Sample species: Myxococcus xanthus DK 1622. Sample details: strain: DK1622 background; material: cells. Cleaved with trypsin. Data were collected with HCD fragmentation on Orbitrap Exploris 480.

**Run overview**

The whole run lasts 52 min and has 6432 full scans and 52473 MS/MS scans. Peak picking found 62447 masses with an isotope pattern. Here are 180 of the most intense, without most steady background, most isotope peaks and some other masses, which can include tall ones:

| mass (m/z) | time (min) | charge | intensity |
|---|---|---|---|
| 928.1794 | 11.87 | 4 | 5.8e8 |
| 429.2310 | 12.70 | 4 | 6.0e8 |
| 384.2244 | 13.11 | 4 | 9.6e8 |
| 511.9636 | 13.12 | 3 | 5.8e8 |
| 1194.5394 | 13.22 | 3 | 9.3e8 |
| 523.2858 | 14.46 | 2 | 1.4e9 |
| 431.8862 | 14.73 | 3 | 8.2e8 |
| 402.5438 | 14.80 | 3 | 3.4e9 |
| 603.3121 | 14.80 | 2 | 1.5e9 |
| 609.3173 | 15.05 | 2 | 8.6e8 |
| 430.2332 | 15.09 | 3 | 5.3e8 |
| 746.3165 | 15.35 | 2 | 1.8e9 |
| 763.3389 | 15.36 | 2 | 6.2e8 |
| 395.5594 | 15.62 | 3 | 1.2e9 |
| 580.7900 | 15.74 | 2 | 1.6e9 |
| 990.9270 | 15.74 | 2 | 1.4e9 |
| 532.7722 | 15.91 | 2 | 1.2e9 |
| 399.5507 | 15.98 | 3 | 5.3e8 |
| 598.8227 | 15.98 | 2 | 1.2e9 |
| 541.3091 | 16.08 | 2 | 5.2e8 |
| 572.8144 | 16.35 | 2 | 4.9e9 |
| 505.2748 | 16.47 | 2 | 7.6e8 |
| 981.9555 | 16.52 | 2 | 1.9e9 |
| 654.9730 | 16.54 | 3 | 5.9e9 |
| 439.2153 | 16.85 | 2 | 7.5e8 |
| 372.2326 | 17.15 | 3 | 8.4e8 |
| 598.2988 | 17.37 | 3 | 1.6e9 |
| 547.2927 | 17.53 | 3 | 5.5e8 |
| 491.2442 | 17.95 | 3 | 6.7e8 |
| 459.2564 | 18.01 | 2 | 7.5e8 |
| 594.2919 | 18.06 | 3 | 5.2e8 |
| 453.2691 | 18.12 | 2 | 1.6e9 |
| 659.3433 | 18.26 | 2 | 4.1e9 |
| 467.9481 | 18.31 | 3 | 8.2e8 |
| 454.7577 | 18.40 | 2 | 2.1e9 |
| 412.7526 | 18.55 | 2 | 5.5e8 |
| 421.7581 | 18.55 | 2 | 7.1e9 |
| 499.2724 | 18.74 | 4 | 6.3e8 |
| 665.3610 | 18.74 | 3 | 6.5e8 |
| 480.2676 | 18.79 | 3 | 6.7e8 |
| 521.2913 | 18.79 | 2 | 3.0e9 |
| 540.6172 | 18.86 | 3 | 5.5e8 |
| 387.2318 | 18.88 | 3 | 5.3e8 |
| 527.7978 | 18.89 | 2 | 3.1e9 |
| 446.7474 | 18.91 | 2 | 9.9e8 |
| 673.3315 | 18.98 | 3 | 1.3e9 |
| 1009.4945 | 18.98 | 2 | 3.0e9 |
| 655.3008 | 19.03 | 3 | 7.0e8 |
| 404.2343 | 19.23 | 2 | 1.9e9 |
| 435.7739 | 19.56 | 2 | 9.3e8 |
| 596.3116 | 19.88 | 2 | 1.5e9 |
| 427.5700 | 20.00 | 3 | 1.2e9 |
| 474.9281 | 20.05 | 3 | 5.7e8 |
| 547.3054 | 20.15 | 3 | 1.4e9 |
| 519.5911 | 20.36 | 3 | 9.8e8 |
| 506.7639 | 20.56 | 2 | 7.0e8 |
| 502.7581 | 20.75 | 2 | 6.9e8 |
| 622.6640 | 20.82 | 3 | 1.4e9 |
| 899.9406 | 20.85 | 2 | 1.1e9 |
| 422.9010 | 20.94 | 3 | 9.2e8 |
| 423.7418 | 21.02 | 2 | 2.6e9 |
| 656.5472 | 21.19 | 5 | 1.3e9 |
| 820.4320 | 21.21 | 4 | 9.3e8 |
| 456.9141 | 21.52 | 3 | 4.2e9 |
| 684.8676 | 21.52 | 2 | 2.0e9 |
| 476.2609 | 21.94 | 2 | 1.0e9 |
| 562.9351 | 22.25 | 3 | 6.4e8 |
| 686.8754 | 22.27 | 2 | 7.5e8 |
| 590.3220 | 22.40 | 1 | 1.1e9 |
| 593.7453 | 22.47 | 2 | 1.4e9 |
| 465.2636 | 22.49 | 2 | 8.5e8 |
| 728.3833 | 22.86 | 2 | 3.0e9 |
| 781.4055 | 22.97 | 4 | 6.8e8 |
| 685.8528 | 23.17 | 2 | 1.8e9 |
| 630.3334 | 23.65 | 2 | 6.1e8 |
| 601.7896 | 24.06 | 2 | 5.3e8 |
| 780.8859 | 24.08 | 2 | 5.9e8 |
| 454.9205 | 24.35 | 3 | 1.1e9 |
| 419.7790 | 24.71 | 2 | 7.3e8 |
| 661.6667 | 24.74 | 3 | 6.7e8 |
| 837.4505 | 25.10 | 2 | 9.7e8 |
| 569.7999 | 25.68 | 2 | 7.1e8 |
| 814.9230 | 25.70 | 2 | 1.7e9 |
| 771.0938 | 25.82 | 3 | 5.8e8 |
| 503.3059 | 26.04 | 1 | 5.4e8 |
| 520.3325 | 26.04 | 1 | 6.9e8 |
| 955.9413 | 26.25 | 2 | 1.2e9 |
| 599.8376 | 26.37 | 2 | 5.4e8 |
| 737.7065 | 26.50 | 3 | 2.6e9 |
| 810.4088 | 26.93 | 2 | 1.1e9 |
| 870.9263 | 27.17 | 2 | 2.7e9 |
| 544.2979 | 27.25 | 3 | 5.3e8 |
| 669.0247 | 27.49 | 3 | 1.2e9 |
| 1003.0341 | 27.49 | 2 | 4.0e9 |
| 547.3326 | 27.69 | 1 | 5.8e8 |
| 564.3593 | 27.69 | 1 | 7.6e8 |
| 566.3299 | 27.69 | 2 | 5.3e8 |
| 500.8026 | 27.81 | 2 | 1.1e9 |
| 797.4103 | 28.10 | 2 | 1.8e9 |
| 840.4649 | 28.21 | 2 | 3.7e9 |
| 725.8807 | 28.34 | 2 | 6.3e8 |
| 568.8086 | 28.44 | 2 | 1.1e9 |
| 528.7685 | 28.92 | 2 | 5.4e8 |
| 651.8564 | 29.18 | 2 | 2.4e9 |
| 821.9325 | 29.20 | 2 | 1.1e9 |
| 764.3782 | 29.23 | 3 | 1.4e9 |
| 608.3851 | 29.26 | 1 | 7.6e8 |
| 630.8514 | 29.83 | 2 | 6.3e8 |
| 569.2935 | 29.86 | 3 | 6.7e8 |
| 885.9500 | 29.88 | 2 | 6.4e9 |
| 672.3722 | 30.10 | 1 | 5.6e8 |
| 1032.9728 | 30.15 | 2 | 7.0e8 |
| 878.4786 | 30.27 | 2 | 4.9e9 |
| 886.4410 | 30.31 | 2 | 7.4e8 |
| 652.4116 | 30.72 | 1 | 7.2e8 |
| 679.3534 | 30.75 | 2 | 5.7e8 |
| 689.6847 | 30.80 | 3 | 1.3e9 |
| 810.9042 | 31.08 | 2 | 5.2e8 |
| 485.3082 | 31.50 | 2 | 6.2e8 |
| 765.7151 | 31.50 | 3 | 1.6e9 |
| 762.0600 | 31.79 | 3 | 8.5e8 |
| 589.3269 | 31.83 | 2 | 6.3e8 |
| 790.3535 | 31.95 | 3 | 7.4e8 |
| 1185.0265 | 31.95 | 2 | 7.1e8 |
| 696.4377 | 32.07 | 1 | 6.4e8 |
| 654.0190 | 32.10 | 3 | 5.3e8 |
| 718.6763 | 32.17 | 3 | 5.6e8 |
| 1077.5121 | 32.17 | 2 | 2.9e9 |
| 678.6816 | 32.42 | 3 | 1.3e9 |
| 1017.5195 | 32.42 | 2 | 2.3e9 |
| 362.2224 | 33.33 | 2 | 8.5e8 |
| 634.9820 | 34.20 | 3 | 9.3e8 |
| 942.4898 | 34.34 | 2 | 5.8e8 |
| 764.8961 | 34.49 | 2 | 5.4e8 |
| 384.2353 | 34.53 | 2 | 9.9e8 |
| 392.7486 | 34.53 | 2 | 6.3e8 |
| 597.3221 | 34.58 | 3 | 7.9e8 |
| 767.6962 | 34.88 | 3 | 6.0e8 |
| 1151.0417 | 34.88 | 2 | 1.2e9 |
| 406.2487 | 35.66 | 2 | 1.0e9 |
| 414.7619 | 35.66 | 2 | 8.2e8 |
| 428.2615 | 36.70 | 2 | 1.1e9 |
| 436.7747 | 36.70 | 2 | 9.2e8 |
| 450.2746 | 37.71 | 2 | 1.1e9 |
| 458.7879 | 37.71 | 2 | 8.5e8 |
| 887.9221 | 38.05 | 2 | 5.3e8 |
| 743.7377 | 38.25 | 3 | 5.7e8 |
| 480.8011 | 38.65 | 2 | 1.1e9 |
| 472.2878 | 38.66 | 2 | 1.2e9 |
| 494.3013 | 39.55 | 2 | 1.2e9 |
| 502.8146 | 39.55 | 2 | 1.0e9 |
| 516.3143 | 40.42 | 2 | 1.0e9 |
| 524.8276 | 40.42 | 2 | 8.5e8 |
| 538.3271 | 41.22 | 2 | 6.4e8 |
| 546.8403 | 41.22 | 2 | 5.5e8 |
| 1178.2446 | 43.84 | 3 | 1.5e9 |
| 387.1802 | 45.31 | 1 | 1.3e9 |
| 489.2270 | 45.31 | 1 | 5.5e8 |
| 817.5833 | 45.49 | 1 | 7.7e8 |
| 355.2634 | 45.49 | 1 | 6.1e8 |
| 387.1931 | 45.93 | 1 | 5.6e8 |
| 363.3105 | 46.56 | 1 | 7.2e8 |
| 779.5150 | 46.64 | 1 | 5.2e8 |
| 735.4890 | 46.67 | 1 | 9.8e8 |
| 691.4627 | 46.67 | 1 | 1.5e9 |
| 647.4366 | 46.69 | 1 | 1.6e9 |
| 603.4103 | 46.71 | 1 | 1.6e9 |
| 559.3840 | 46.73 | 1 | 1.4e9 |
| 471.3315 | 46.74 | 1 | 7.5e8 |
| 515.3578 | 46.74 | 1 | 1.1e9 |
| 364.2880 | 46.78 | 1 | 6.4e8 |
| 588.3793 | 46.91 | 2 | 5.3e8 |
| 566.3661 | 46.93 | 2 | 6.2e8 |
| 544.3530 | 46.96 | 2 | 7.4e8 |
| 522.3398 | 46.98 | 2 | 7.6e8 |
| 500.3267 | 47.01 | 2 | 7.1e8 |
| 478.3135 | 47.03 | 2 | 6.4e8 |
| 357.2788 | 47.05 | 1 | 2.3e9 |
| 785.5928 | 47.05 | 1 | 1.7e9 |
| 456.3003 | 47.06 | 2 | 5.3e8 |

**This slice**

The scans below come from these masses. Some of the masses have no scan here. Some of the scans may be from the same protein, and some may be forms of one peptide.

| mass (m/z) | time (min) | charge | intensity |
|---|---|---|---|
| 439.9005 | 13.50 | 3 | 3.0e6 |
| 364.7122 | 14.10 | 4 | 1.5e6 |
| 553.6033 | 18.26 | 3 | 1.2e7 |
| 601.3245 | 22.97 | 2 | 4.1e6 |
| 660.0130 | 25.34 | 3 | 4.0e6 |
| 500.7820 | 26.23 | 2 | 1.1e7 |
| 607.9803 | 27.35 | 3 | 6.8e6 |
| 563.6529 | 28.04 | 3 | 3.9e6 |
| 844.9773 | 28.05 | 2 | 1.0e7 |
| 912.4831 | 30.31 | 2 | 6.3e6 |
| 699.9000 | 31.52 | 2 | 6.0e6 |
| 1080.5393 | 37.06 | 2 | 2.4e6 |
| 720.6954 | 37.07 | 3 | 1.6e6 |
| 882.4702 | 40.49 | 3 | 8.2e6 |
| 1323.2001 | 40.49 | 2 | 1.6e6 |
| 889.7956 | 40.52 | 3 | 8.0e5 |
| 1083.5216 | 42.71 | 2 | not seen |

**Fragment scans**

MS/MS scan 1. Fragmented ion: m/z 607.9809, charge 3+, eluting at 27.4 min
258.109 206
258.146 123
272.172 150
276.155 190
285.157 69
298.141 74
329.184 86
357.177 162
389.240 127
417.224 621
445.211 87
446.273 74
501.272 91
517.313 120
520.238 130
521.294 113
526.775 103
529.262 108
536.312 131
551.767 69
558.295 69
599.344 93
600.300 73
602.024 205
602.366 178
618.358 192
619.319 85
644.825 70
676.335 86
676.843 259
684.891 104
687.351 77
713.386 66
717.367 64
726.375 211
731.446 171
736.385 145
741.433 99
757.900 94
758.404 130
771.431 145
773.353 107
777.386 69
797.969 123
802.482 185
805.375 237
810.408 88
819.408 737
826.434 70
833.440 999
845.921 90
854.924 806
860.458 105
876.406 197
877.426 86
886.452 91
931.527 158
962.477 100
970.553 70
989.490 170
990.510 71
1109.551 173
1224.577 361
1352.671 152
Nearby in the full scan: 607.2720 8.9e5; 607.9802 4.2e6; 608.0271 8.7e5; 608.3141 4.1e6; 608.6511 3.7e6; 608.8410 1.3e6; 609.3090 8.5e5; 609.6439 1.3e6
Peaks accounted for:
276.155 → y2
389.240 → y3
536.312 → y4
736.385 → y6
833.440 → y7
417.224 → y7 2+
962.477 → y8
1109.551 → y9
1224.577 → y10
1352.671 → y11
676.843 → y11 2+
726.375 → y12 2+
819.408 → y14 2+
854.924 → y15 2+
713.386 → b7
860.458 → b8
989.490 → b9
258.146 → y2-H2O
717.367 → y12-H2O 2+
810.408 → y14-H2O 2+
845.921 → y15-H2O 2+
258.109 → internal-AGE
298.141 → internal-PEA
357.177 → internal-AGEV
445.211 → internal-PEAF
520.238 → internal-KDFE
558.295 → internal-PEAFI
Candidates, best first:
1. IAGEVKDFEPEAFIEK - confident
Protein: 3-oxoacyl-[acyl-carrier-protein] synthase 2 (fabF, Q1D343)

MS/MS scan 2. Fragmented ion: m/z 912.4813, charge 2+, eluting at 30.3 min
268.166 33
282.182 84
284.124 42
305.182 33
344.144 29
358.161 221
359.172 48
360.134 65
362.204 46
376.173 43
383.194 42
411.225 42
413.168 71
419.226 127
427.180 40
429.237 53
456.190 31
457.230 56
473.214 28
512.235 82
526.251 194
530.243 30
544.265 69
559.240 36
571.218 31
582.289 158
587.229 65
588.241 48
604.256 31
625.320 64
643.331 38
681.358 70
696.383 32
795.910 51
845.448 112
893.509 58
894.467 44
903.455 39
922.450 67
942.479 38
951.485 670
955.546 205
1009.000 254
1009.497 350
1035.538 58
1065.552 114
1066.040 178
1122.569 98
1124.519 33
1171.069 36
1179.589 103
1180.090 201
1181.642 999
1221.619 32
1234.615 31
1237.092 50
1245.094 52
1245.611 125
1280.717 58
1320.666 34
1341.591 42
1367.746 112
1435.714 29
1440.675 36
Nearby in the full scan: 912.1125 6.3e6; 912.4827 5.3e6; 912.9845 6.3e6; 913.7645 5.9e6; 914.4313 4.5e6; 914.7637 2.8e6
Peaks accounted for:
955.546 → y9
1181.642 → y11
1280.717 → y12
1367.746 → y13
358.161 → b3
457.230 → b4
544.265 → b5
643.331 → b6
526.251 → b5-H2O
625.320 → b6-H2O
429.237 → a4
284.124 → internal-EPG
344.144 → internal-EDV
413.168 → internal-EPGE
Candidates, best first:
1. IEDVSVPEPGEGELLLK - probable
Protein: Oxidoreductase, zinc-binding dehydrogenase family (MXAN_3170, Q1D7K0)

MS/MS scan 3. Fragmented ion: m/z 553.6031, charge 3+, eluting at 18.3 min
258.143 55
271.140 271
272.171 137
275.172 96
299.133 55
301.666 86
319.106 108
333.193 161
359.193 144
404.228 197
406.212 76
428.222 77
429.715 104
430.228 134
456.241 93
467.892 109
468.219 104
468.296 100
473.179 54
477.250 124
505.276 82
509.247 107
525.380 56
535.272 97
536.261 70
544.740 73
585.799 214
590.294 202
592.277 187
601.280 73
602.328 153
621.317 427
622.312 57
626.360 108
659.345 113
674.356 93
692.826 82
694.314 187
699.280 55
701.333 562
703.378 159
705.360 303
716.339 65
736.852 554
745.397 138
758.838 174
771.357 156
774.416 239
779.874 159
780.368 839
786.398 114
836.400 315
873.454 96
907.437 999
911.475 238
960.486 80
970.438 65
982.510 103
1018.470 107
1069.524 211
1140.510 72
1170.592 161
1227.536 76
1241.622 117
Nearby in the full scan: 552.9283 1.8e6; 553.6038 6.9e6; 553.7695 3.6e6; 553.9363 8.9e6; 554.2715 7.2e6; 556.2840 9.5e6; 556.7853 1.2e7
Peaks accounted for:
333.193 → y2
404.228 → y3
590.294 → y5
703.378 → y6
774.416 → y7
911.475 → y8
456.241 → y8 2+
982.510 → y9
535.272 → y10 2+
1170.592 → y11
585.799 → y11 2+
1241.622 → y12
621.317 → y12 2+
701.333 → y13 2+
467.892 → y13 3+
736.852 → y14 2+
780.368 → y15 2+
258.143 → b3
692.826 → y13-NH3 2+
771.357 → y15-H2O 2+
319.106 → internal-SAC[+57.0215]
Candidates, best first:
1. VSAC[+57.0215]ATSAHAIGEAWK - confident
Protein: 3-oxoacyl-[acyl-carrier-protein] synthase 2 (fabF, Q1D343)

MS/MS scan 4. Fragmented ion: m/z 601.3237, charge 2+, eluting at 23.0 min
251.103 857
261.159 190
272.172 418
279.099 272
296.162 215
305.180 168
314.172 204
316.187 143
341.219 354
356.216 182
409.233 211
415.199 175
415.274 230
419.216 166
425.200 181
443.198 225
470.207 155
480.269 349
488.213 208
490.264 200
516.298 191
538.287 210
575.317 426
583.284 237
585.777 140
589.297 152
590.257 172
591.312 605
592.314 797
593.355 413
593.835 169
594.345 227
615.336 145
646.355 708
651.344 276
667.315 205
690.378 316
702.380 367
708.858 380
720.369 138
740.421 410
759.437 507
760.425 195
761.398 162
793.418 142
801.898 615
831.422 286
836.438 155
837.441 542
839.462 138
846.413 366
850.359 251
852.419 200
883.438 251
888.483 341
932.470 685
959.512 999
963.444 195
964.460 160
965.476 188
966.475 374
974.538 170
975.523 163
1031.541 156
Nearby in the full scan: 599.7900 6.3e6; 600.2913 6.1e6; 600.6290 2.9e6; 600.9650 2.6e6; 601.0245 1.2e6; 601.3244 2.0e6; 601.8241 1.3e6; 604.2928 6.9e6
Peaks accounted for:
575.317 → y5
646.355 → y6
759.437 → y7
888.483 → y8
959.512 → y9
314.172 → b3
296.162 → b3-H2O
538.287 → b5-H2O
Candidates, best first:
1. EIAELATEVAR - confident
Protein: Chromosome partition protein Smc (smc, Q1D2R5)

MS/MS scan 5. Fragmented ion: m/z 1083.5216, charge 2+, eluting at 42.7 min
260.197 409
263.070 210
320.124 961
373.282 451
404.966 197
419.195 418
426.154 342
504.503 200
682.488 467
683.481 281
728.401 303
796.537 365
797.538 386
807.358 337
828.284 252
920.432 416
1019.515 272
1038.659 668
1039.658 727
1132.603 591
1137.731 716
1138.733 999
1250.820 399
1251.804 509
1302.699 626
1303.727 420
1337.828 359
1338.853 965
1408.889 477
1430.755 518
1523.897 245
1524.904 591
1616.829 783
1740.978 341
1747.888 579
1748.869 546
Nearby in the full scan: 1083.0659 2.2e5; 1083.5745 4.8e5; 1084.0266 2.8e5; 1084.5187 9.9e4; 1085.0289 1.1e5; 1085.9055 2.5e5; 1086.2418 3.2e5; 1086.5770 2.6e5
Peaks accounted for:
807.358 → y7
920.432 → y8
1019.515 → y9
1132.603 → y10
1302.699 → y12
1430.755 → y14
1616.829 → y16
1747.888 → y17
320.124 → b3
419.195 → b4
Candidates, best first:
1. DGFVMGEGAGILVLEEMEAAK - probable
Protein: 3-oxoacyl-[acyl-carrier-protein] synthase 2 (fabF, Q1D343)
Probable co-eluting peptide: M[+15.9949]FMDTDASLVEINPLVILK/2 at m/z 1083.06, with y2 260.197, y3 373.282, b3 426.154, y6 682.488, y7 796.537, y9 1038.659, y10 1137.731, y11 1250.820, y13 1408.889

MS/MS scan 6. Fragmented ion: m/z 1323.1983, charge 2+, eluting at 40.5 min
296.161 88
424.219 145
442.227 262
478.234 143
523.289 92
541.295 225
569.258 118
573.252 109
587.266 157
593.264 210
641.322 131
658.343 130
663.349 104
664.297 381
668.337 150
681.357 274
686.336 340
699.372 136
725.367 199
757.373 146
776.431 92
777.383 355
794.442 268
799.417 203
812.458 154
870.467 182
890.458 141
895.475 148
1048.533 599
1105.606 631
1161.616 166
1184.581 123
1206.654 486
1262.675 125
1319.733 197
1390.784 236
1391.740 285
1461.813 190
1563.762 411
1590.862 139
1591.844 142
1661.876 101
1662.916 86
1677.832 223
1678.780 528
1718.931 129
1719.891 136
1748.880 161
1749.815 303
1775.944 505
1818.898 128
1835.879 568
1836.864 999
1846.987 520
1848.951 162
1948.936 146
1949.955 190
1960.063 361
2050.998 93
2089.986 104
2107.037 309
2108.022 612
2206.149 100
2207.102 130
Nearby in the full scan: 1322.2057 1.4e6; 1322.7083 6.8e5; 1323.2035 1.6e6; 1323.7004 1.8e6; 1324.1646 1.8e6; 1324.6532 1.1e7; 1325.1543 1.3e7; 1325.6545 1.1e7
Peaks accounted for:
668.337 → y6
725.367 → y7
895.475 → y9
1105.606 → y11
1206.654 → y12
1319.733 → y13
1390.784 → y14
1461.813 → y15
1590.862 → y16
1661.876 → y17
1718.931 → y18
1775.944 → y19
1846.987 → y20
1960.063 → y21
587.266 → b6
686.336 → b7
799.417 → b8
870.467 → b9
1184.581 → b13
569.258 → b6-H2O
658.343 → a7
Candidates, best first:
1. LGETDAVIAGGAEAAITPLGLGGFSVMK - confident
Protein: 3-oxoacyl-[acyl-carrier-protein] synthase 2 (fabF, Q1D343)
Probable co-eluting peptide: EIAQVGTISANGDETIGTIIADAMEK/2 at m/z 1324.17, with b4 442.227, y4 478.234, b5 541.295, y5 593.264, y6 664.297, b7 699.372, y7 777.383, b8 812.458, y10 1048.533, y11 1161.616, y12 1262.675, y15 1563.762, y18 1835.879, y21 2107.037

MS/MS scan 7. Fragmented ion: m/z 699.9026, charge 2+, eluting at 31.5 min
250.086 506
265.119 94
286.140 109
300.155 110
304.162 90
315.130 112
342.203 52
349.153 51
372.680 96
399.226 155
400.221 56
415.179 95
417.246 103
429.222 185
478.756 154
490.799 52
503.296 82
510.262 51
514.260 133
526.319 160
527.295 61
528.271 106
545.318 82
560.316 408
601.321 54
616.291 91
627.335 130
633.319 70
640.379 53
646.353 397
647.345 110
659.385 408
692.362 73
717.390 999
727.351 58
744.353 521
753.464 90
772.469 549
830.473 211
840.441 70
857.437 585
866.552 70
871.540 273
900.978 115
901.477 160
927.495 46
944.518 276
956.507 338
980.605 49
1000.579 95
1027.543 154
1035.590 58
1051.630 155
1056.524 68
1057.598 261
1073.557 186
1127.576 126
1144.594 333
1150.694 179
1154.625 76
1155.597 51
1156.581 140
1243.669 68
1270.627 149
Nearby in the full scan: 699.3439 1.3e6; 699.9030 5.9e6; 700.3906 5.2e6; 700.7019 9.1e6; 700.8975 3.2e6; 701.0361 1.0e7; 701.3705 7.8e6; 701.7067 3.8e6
Peaks accounted for:
503.296 → y5
560.316 → y6
659.385 → y7
772.469 → y8
871.540 → y9
1000.579 → y10
1057.598 → y11
342.203 → b3
399.226 → b4
528.271 → b5
627.335 → b6
510.262 → b5-H2O
286.140 → internal-DLG
300.155 → internal-LGE
Candidates, best first:
1. LDLGEVIVGGTVAR - confident
Protein: Oxidoreductase, zinc-binding dehydrogenase family (MXAN_3170, Q1D7K0)

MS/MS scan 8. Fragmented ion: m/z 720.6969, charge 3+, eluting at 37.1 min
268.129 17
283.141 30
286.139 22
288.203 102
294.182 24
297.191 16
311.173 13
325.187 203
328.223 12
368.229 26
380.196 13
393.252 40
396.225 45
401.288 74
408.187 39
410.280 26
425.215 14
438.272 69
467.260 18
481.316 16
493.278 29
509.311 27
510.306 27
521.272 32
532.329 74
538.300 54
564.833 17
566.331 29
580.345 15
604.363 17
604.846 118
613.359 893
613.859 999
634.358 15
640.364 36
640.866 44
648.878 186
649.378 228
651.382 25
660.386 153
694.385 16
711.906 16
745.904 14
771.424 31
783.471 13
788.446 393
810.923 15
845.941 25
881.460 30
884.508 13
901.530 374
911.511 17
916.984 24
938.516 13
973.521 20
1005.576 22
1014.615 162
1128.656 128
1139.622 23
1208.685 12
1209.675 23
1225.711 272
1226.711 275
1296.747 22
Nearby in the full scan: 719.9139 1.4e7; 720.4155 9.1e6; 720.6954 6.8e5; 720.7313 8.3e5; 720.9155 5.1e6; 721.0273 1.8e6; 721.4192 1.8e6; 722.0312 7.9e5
Peaks accounted for:
294.182 → y2
393.252 → y3
1005.576 → y10
1209.675 → y12
286.139 → b3
268.129 → b3-H2O
Candidates, best first:
1. VDAVMSNSFGFGGTNAVLVFK - probable
Protein: 3-oxoacyl-[acyl-carrier-protein] synthase 2 (fabF, Q1D343)
Probable co-eluting peptide: AAAPNLLQQMLLR/2 at m/z 719.91, with y2 288.203, b4 311.173, y3 401.288, b5 425.215, y4 532.329, b6 538.300, b7 651.382, y5 660.386, y6 788.446, y7 901.530, y8 1014.615, y9 1128.656, y10 1225.711, y11 1296.747

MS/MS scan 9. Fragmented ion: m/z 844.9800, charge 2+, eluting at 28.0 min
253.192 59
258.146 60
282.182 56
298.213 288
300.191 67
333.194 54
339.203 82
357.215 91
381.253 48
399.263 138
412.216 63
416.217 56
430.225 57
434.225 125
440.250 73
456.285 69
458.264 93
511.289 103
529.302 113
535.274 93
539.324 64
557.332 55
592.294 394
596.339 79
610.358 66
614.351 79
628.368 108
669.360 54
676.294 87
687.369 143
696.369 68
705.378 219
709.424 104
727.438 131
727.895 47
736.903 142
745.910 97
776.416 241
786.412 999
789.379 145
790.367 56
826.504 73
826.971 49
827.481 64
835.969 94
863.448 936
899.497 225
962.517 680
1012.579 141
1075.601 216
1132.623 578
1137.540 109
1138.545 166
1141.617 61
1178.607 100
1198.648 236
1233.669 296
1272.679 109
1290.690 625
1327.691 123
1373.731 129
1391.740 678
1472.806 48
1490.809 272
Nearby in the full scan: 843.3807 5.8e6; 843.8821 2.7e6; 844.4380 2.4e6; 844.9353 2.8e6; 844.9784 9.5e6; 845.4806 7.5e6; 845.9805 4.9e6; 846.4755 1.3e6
Peaks accounted for:
434.225 → y4
535.274 → y5
592.294 → y6
705.378 → y7
776.416 → y8
863.448 → y9
962.517 → y10
1075.601 → y11
1132.623 → y12
1233.669 → y13
1290.690 → y14
1391.740 → y15
696.369 → y15 2+
1490.809 → y16
745.910 → y16 2+
298.213 → b3
399.263 → b4
456.285 → b5
557.332 → b6
614.351 → b7
727.438 → b8
826.504 → b9
258.146 → y2-H2O
416.217 → y4-H2O
687.369 → y7-H2O
529.302 → y11-H2O 2+
1272.679 → y14-H2O
1373.731 → y15-H2O
1472.806 → y16-H2O
736.903 → y16-H2O 2+
381.253 → b4-H2O
539.324 → b6-H2O
596.339 → b7-H2O
709.424 → b8-H2O
835.969 → precursor-H2O 2+
282.182 → internal-VVT-H2O
300.191 → internal-VVT
357.215 → internal-VVTG
Candidates, best first:
1. VVVTGTGLVSALGTGTEK - probable
Protein: 3-oxoacyl-[acyl-carrier-protein] synthase 2 (fabF, Q1D343)

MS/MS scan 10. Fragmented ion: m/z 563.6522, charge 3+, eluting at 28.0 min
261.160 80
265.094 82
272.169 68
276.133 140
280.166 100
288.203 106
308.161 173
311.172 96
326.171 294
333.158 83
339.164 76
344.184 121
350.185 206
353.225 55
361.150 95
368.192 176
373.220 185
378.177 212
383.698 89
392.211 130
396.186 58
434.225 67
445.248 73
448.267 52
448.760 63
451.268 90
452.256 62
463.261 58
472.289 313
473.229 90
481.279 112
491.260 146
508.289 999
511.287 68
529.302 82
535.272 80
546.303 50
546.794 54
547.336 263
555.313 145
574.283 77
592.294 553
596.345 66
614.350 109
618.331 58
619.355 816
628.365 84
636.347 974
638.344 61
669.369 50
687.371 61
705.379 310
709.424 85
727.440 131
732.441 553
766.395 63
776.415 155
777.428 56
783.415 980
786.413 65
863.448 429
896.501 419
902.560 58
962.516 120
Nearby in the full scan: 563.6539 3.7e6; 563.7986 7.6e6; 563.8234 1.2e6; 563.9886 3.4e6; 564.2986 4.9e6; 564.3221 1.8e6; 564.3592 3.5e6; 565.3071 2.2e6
Same neutral mass as scan 9, in a different charge state and at about the same time. Recurring here: that scan's b8, y4, y5, y6, y7, y8, y9 and y10.
Peaks accounted for:
434.225 → y4
535.272 → y5
592.294 → y6
705.379 → y7
776.415 → y8
863.448 → y9
962.516 → y10
614.350 → b7
727.440 → b8
574.283 → y6-H2O
687.371 → y7-H2O
344.184 → y7-H2O 2+
529.302 → y11-H2O 2+
596.345 → b7-H2O
709.424 → b8-H2O
Candidates, best first:
1. VVVTGTGLVSALGTGTEK - probable
Protein: 3-oxoacyl-[acyl-carrier-protein] synthase 2 (fabF, Q1D343)
Probable co-eluting peptide: ETLFQGYLR/2 at m/z 563.80, with y2 288.203, y3 451.268, y4 508.289, y5 636.347, y6 783.415, y7 896.501

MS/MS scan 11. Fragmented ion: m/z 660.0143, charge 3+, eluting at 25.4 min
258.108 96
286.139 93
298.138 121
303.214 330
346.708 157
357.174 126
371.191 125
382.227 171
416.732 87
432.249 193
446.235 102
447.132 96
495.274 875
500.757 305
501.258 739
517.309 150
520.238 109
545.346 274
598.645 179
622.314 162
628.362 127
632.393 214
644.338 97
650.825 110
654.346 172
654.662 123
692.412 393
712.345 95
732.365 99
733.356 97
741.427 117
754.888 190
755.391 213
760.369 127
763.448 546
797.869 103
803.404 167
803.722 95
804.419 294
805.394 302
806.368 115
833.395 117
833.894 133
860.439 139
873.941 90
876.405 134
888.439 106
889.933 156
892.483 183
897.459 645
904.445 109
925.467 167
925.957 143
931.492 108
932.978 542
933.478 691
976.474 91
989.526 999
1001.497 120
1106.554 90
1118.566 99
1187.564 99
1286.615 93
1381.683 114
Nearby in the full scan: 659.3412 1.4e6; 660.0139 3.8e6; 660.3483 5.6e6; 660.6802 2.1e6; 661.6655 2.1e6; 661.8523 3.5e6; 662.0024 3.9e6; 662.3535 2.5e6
Compared with scan 1, the neutral mass is about 156.10 Da heavier. Recurring here: scan 1's b8. Shifted by that mass: that scan's y2 to 432.249 (y3 here), y3 to 545.346 (y4 here), y4 to 692.412 (y5 here), y6 to 892.483 (y7 here), y7 to 989.526 (y8 here).
Peaks accounted for:
303.214 → y2
432.249 → y3
545.346 → y4
692.412 → y5
346.708 → y5 2+
763.448 → y6
382.227 → y6 2+
892.483 → y7
989.526 → y8
495.274 → y8 2+
1118.566 → y9
754.888 → y12 2+
804.419 → y13 2+
897.459 → y15 2+
932.978 → y16 2+
622.314 → y16 3+
371.191 → b4
860.439 → b8
1286.615 → b12
888.439 → y15-H2O 2+
654.346 → precursor-NH3 3+
258.108 → internal-AGE
286.139 → internal-GEV
298.138 → internal-PEA
357.174 → internal-AGEV
520.238 → internal-KDFE
755.391 → y12 2+ M+1
933.478 → y16 2+ M+1
Candidates, best first:
1. IAGEVKDFEPEAFIEKR - confident
Protein: 3-oxoacyl-[acyl-carrier-protein] synthase 2 (fabF, Q1D343)

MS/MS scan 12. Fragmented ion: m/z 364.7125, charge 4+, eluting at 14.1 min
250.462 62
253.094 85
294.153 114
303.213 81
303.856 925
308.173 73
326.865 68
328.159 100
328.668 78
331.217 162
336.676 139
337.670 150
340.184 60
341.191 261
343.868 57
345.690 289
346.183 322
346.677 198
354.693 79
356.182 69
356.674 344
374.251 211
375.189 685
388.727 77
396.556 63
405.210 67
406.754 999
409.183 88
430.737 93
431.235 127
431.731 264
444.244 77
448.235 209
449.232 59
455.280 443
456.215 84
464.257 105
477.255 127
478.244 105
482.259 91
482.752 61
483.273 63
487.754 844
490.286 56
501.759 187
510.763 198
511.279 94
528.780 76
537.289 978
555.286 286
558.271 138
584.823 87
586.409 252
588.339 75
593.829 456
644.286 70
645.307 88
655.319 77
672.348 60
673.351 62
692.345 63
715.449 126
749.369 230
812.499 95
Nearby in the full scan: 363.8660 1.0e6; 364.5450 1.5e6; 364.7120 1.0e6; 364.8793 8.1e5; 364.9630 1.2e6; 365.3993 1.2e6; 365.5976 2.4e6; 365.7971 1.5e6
Peaks accounted for:
331.217 → y2
672.348 → y5
336.676 → y5 2+
444.244 → y7 2+
487.754 → y8 2+
537.289 → y9 2+
593.829 → y10 2+
558.271 → y4-NH3
655.319 → y5-NH3
328.159 → y5-NH3 2+
528.780 → y9-NH3 2+
584.823 → y10-H2O 2+
Candidates, best first:
1. VGLIVSSKPEDRR - confident
Protein: Chromosome partition protein Smc (smc, Q1D2R5)
Probable co-eluting peptide: NKPHVNIGTIGHVDHGK/5 at m/z 365.40, with y3 341.191, b4 477.255, y5 555.286, y6 692.345, y7 749.369

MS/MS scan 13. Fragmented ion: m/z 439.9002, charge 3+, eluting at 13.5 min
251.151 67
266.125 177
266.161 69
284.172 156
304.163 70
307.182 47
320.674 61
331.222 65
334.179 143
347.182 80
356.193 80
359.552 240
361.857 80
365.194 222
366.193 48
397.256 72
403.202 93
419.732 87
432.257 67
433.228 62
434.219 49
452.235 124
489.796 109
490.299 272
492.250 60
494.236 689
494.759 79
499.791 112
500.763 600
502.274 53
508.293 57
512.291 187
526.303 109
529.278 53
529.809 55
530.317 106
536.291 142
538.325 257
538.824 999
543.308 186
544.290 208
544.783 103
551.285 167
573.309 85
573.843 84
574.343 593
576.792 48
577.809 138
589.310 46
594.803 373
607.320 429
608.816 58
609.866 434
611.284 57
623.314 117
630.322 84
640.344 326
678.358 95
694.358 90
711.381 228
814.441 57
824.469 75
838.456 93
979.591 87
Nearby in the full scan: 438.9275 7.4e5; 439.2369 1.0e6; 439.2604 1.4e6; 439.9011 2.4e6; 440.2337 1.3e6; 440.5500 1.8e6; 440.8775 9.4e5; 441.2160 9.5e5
Peaks accounted for:
284.172 → y2
397.256 → y3
526.303 → y4
640.344 → y5
320.674 → y5 2+
711.381 → y6
356.193 → y6 2+
824.469 → y7
266.125 → b2
365.194 → b3
494.236 → b4
607.320 → b5
304.163 → b5 2+
678.358 → b6
266.161 → y2-H2O
508.293 → y4-H2O
623.314 → y5-NH3
694.358 → y6-NH3
347.182 → b3-H2O
589.310 → b5-H2O
Candidates, best first:
1. HQVELANELHK - confident
Protein: Chromosome partition protein Smc (smc, Q1D2R5)

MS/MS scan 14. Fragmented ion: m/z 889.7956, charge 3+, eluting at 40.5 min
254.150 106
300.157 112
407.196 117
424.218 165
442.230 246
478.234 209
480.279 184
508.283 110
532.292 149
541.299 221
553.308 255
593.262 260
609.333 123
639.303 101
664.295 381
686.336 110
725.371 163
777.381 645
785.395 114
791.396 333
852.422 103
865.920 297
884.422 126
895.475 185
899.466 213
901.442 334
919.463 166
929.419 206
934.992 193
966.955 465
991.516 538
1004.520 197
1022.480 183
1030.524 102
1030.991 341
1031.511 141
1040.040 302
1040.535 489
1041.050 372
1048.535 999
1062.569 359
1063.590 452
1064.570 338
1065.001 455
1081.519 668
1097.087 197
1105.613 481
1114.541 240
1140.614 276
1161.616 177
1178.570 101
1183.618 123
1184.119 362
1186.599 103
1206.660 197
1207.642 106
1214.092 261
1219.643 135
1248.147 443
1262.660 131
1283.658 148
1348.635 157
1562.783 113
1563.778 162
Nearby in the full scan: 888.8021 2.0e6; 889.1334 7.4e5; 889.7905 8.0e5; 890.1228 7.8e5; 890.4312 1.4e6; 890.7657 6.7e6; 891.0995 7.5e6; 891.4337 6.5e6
Peaks accounted for:
725.371 → y7
895.475 → y9
1105.613 → y11
553.308 → y11 2+
1206.660 → y12
899.466 → y19 2+
934.992 → y20 2+
991.516 → y21 2+
1041.050 → y22 2+
300.157 → b3
686.336 → b7
1348.635 → b15
1562.783 → b17
1563.778 → b17 M+1
Candidates, best first:
1. LGETDAVIAGGAEAAITPLGLGGFSVMK plus a sodium ion in place of a proton (+21.982 Da), site not determined - possible
Protein: 3-oxoacyl-[acyl-carrier-protein] synthase 2 (fabF, Q1D343), if the peptide is right

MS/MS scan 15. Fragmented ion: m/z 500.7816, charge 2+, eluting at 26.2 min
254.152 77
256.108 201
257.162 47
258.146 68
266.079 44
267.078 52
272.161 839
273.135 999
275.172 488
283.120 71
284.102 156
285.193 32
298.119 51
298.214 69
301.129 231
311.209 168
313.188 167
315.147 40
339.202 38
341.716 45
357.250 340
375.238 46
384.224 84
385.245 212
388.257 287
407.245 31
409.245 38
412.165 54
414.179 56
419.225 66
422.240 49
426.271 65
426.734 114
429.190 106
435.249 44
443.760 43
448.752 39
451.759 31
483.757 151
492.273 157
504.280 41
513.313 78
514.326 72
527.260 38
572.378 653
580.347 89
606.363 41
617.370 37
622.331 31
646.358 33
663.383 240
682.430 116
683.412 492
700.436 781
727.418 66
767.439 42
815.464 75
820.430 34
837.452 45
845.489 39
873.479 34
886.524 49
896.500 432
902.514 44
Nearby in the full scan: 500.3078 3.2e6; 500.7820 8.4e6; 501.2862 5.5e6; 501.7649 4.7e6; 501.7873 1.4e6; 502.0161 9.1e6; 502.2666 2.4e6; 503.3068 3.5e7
Peaks accounted for:
275.172 → y3
388.257 → y4
572.378 → y6
700.436 → y7
886.524 → y8
443.760 → y8 2+
301.129 → b2
429.190 → b3
257.162 → y3-H2O
258.146 → y3-NH3
683.412 → y7-NH3
435.249 → y8-NH3 2+
283.120 → b2-H2O
284.102 → b2-NH3
412.165 → b3-NH3
273.135 → a2
492.273 → precursor-NH3 2+
298.214 → internal-ALI
313.188 → internal-QAL
315.147 → internal-WQ
426.271 → internal-QALI
Candidates, best first:
1. NWQALIAGK - confident
Protein: 3-oxoacyl-[acyl-carrier-protein] synthase 2 (fabF, Q1D343)

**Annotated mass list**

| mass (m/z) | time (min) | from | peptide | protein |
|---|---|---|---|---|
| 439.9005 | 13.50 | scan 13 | HQVELANELHK | smc |
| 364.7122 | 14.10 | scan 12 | VGLIVSSKPEDRR | smc |
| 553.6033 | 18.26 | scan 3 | VSAC[+57.0215]ATSAHAIGEAWK | fabF |
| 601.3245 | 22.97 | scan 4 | EIAELATEVAR | smc |
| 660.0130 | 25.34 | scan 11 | IAGEVKDFEPEAFIEKR | fabF |
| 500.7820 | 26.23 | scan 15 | NWQALIAGK | fabF |
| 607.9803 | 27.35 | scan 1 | IAGEVKDFEPEAFIEK | fabF |
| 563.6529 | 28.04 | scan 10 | VVVTGTGLVSALGTGTEK | fabF |
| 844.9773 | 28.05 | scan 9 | VVVTGTGLVSALGTGTEK | fabF |
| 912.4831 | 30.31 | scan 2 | IEDVSVPEPGEGELLLK | Oxidoreductase, zinc-binding dehydrogenase family (Q1D7K0) |
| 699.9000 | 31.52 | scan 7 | LDLGEVIVGGTVAR | Oxidoreductase, zinc-binding dehydrogenase family (Q1D7K0) |
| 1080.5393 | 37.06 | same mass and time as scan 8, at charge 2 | VDAVMSNSFGFGGTNAVLVFK | fabF |
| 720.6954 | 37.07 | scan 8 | VDAVMSNSFGFGGTNAVLVFK | fabF |
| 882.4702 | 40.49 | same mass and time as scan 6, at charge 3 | LGETDAVIAGGAEAAITPLGLGGFSVMK | fabF |
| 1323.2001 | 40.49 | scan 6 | LGETDAVIAGGAEAAITPLGLGGFSVMK | fabF |
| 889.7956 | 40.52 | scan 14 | LGETDAVIAGGAEAAITPLGLGGFSVMK plus a sodium ion in place of a proton (+21.982 Da), site not determined (only a guess) | fabF, if the peptide is right |
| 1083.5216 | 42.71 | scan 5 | DGFVMGEGAGILVLEEMEAAK | fabF |

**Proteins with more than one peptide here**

- Scans 1, 3, 5, 6, 8, 9, 10, 11 and 15: 8 peptides of 3-oxoacyl-[acyl-carrier-protein] synthase 2 (fabF, Q1D343). These scans cover residues 6-32, 50-66, 166-181, 185-212, 233-253 and 395-415 of its 417 residues. Scan 14 may belong here too.
- Scans 2 and 7: 2 peptides of Oxidoreductase, zinc-binding dehydrogenase family (MXAN_3170, Q1D7K0). These scans cover residues 32-48 and 72-85 of its 348 residues.
- Scans 4, 12 and 13: 3 peptides of Chromosome partition protein Smc (smc, Q1D2R5). These scans cover residues 150-162, 685-695 and 956-966 of its 1200 residues.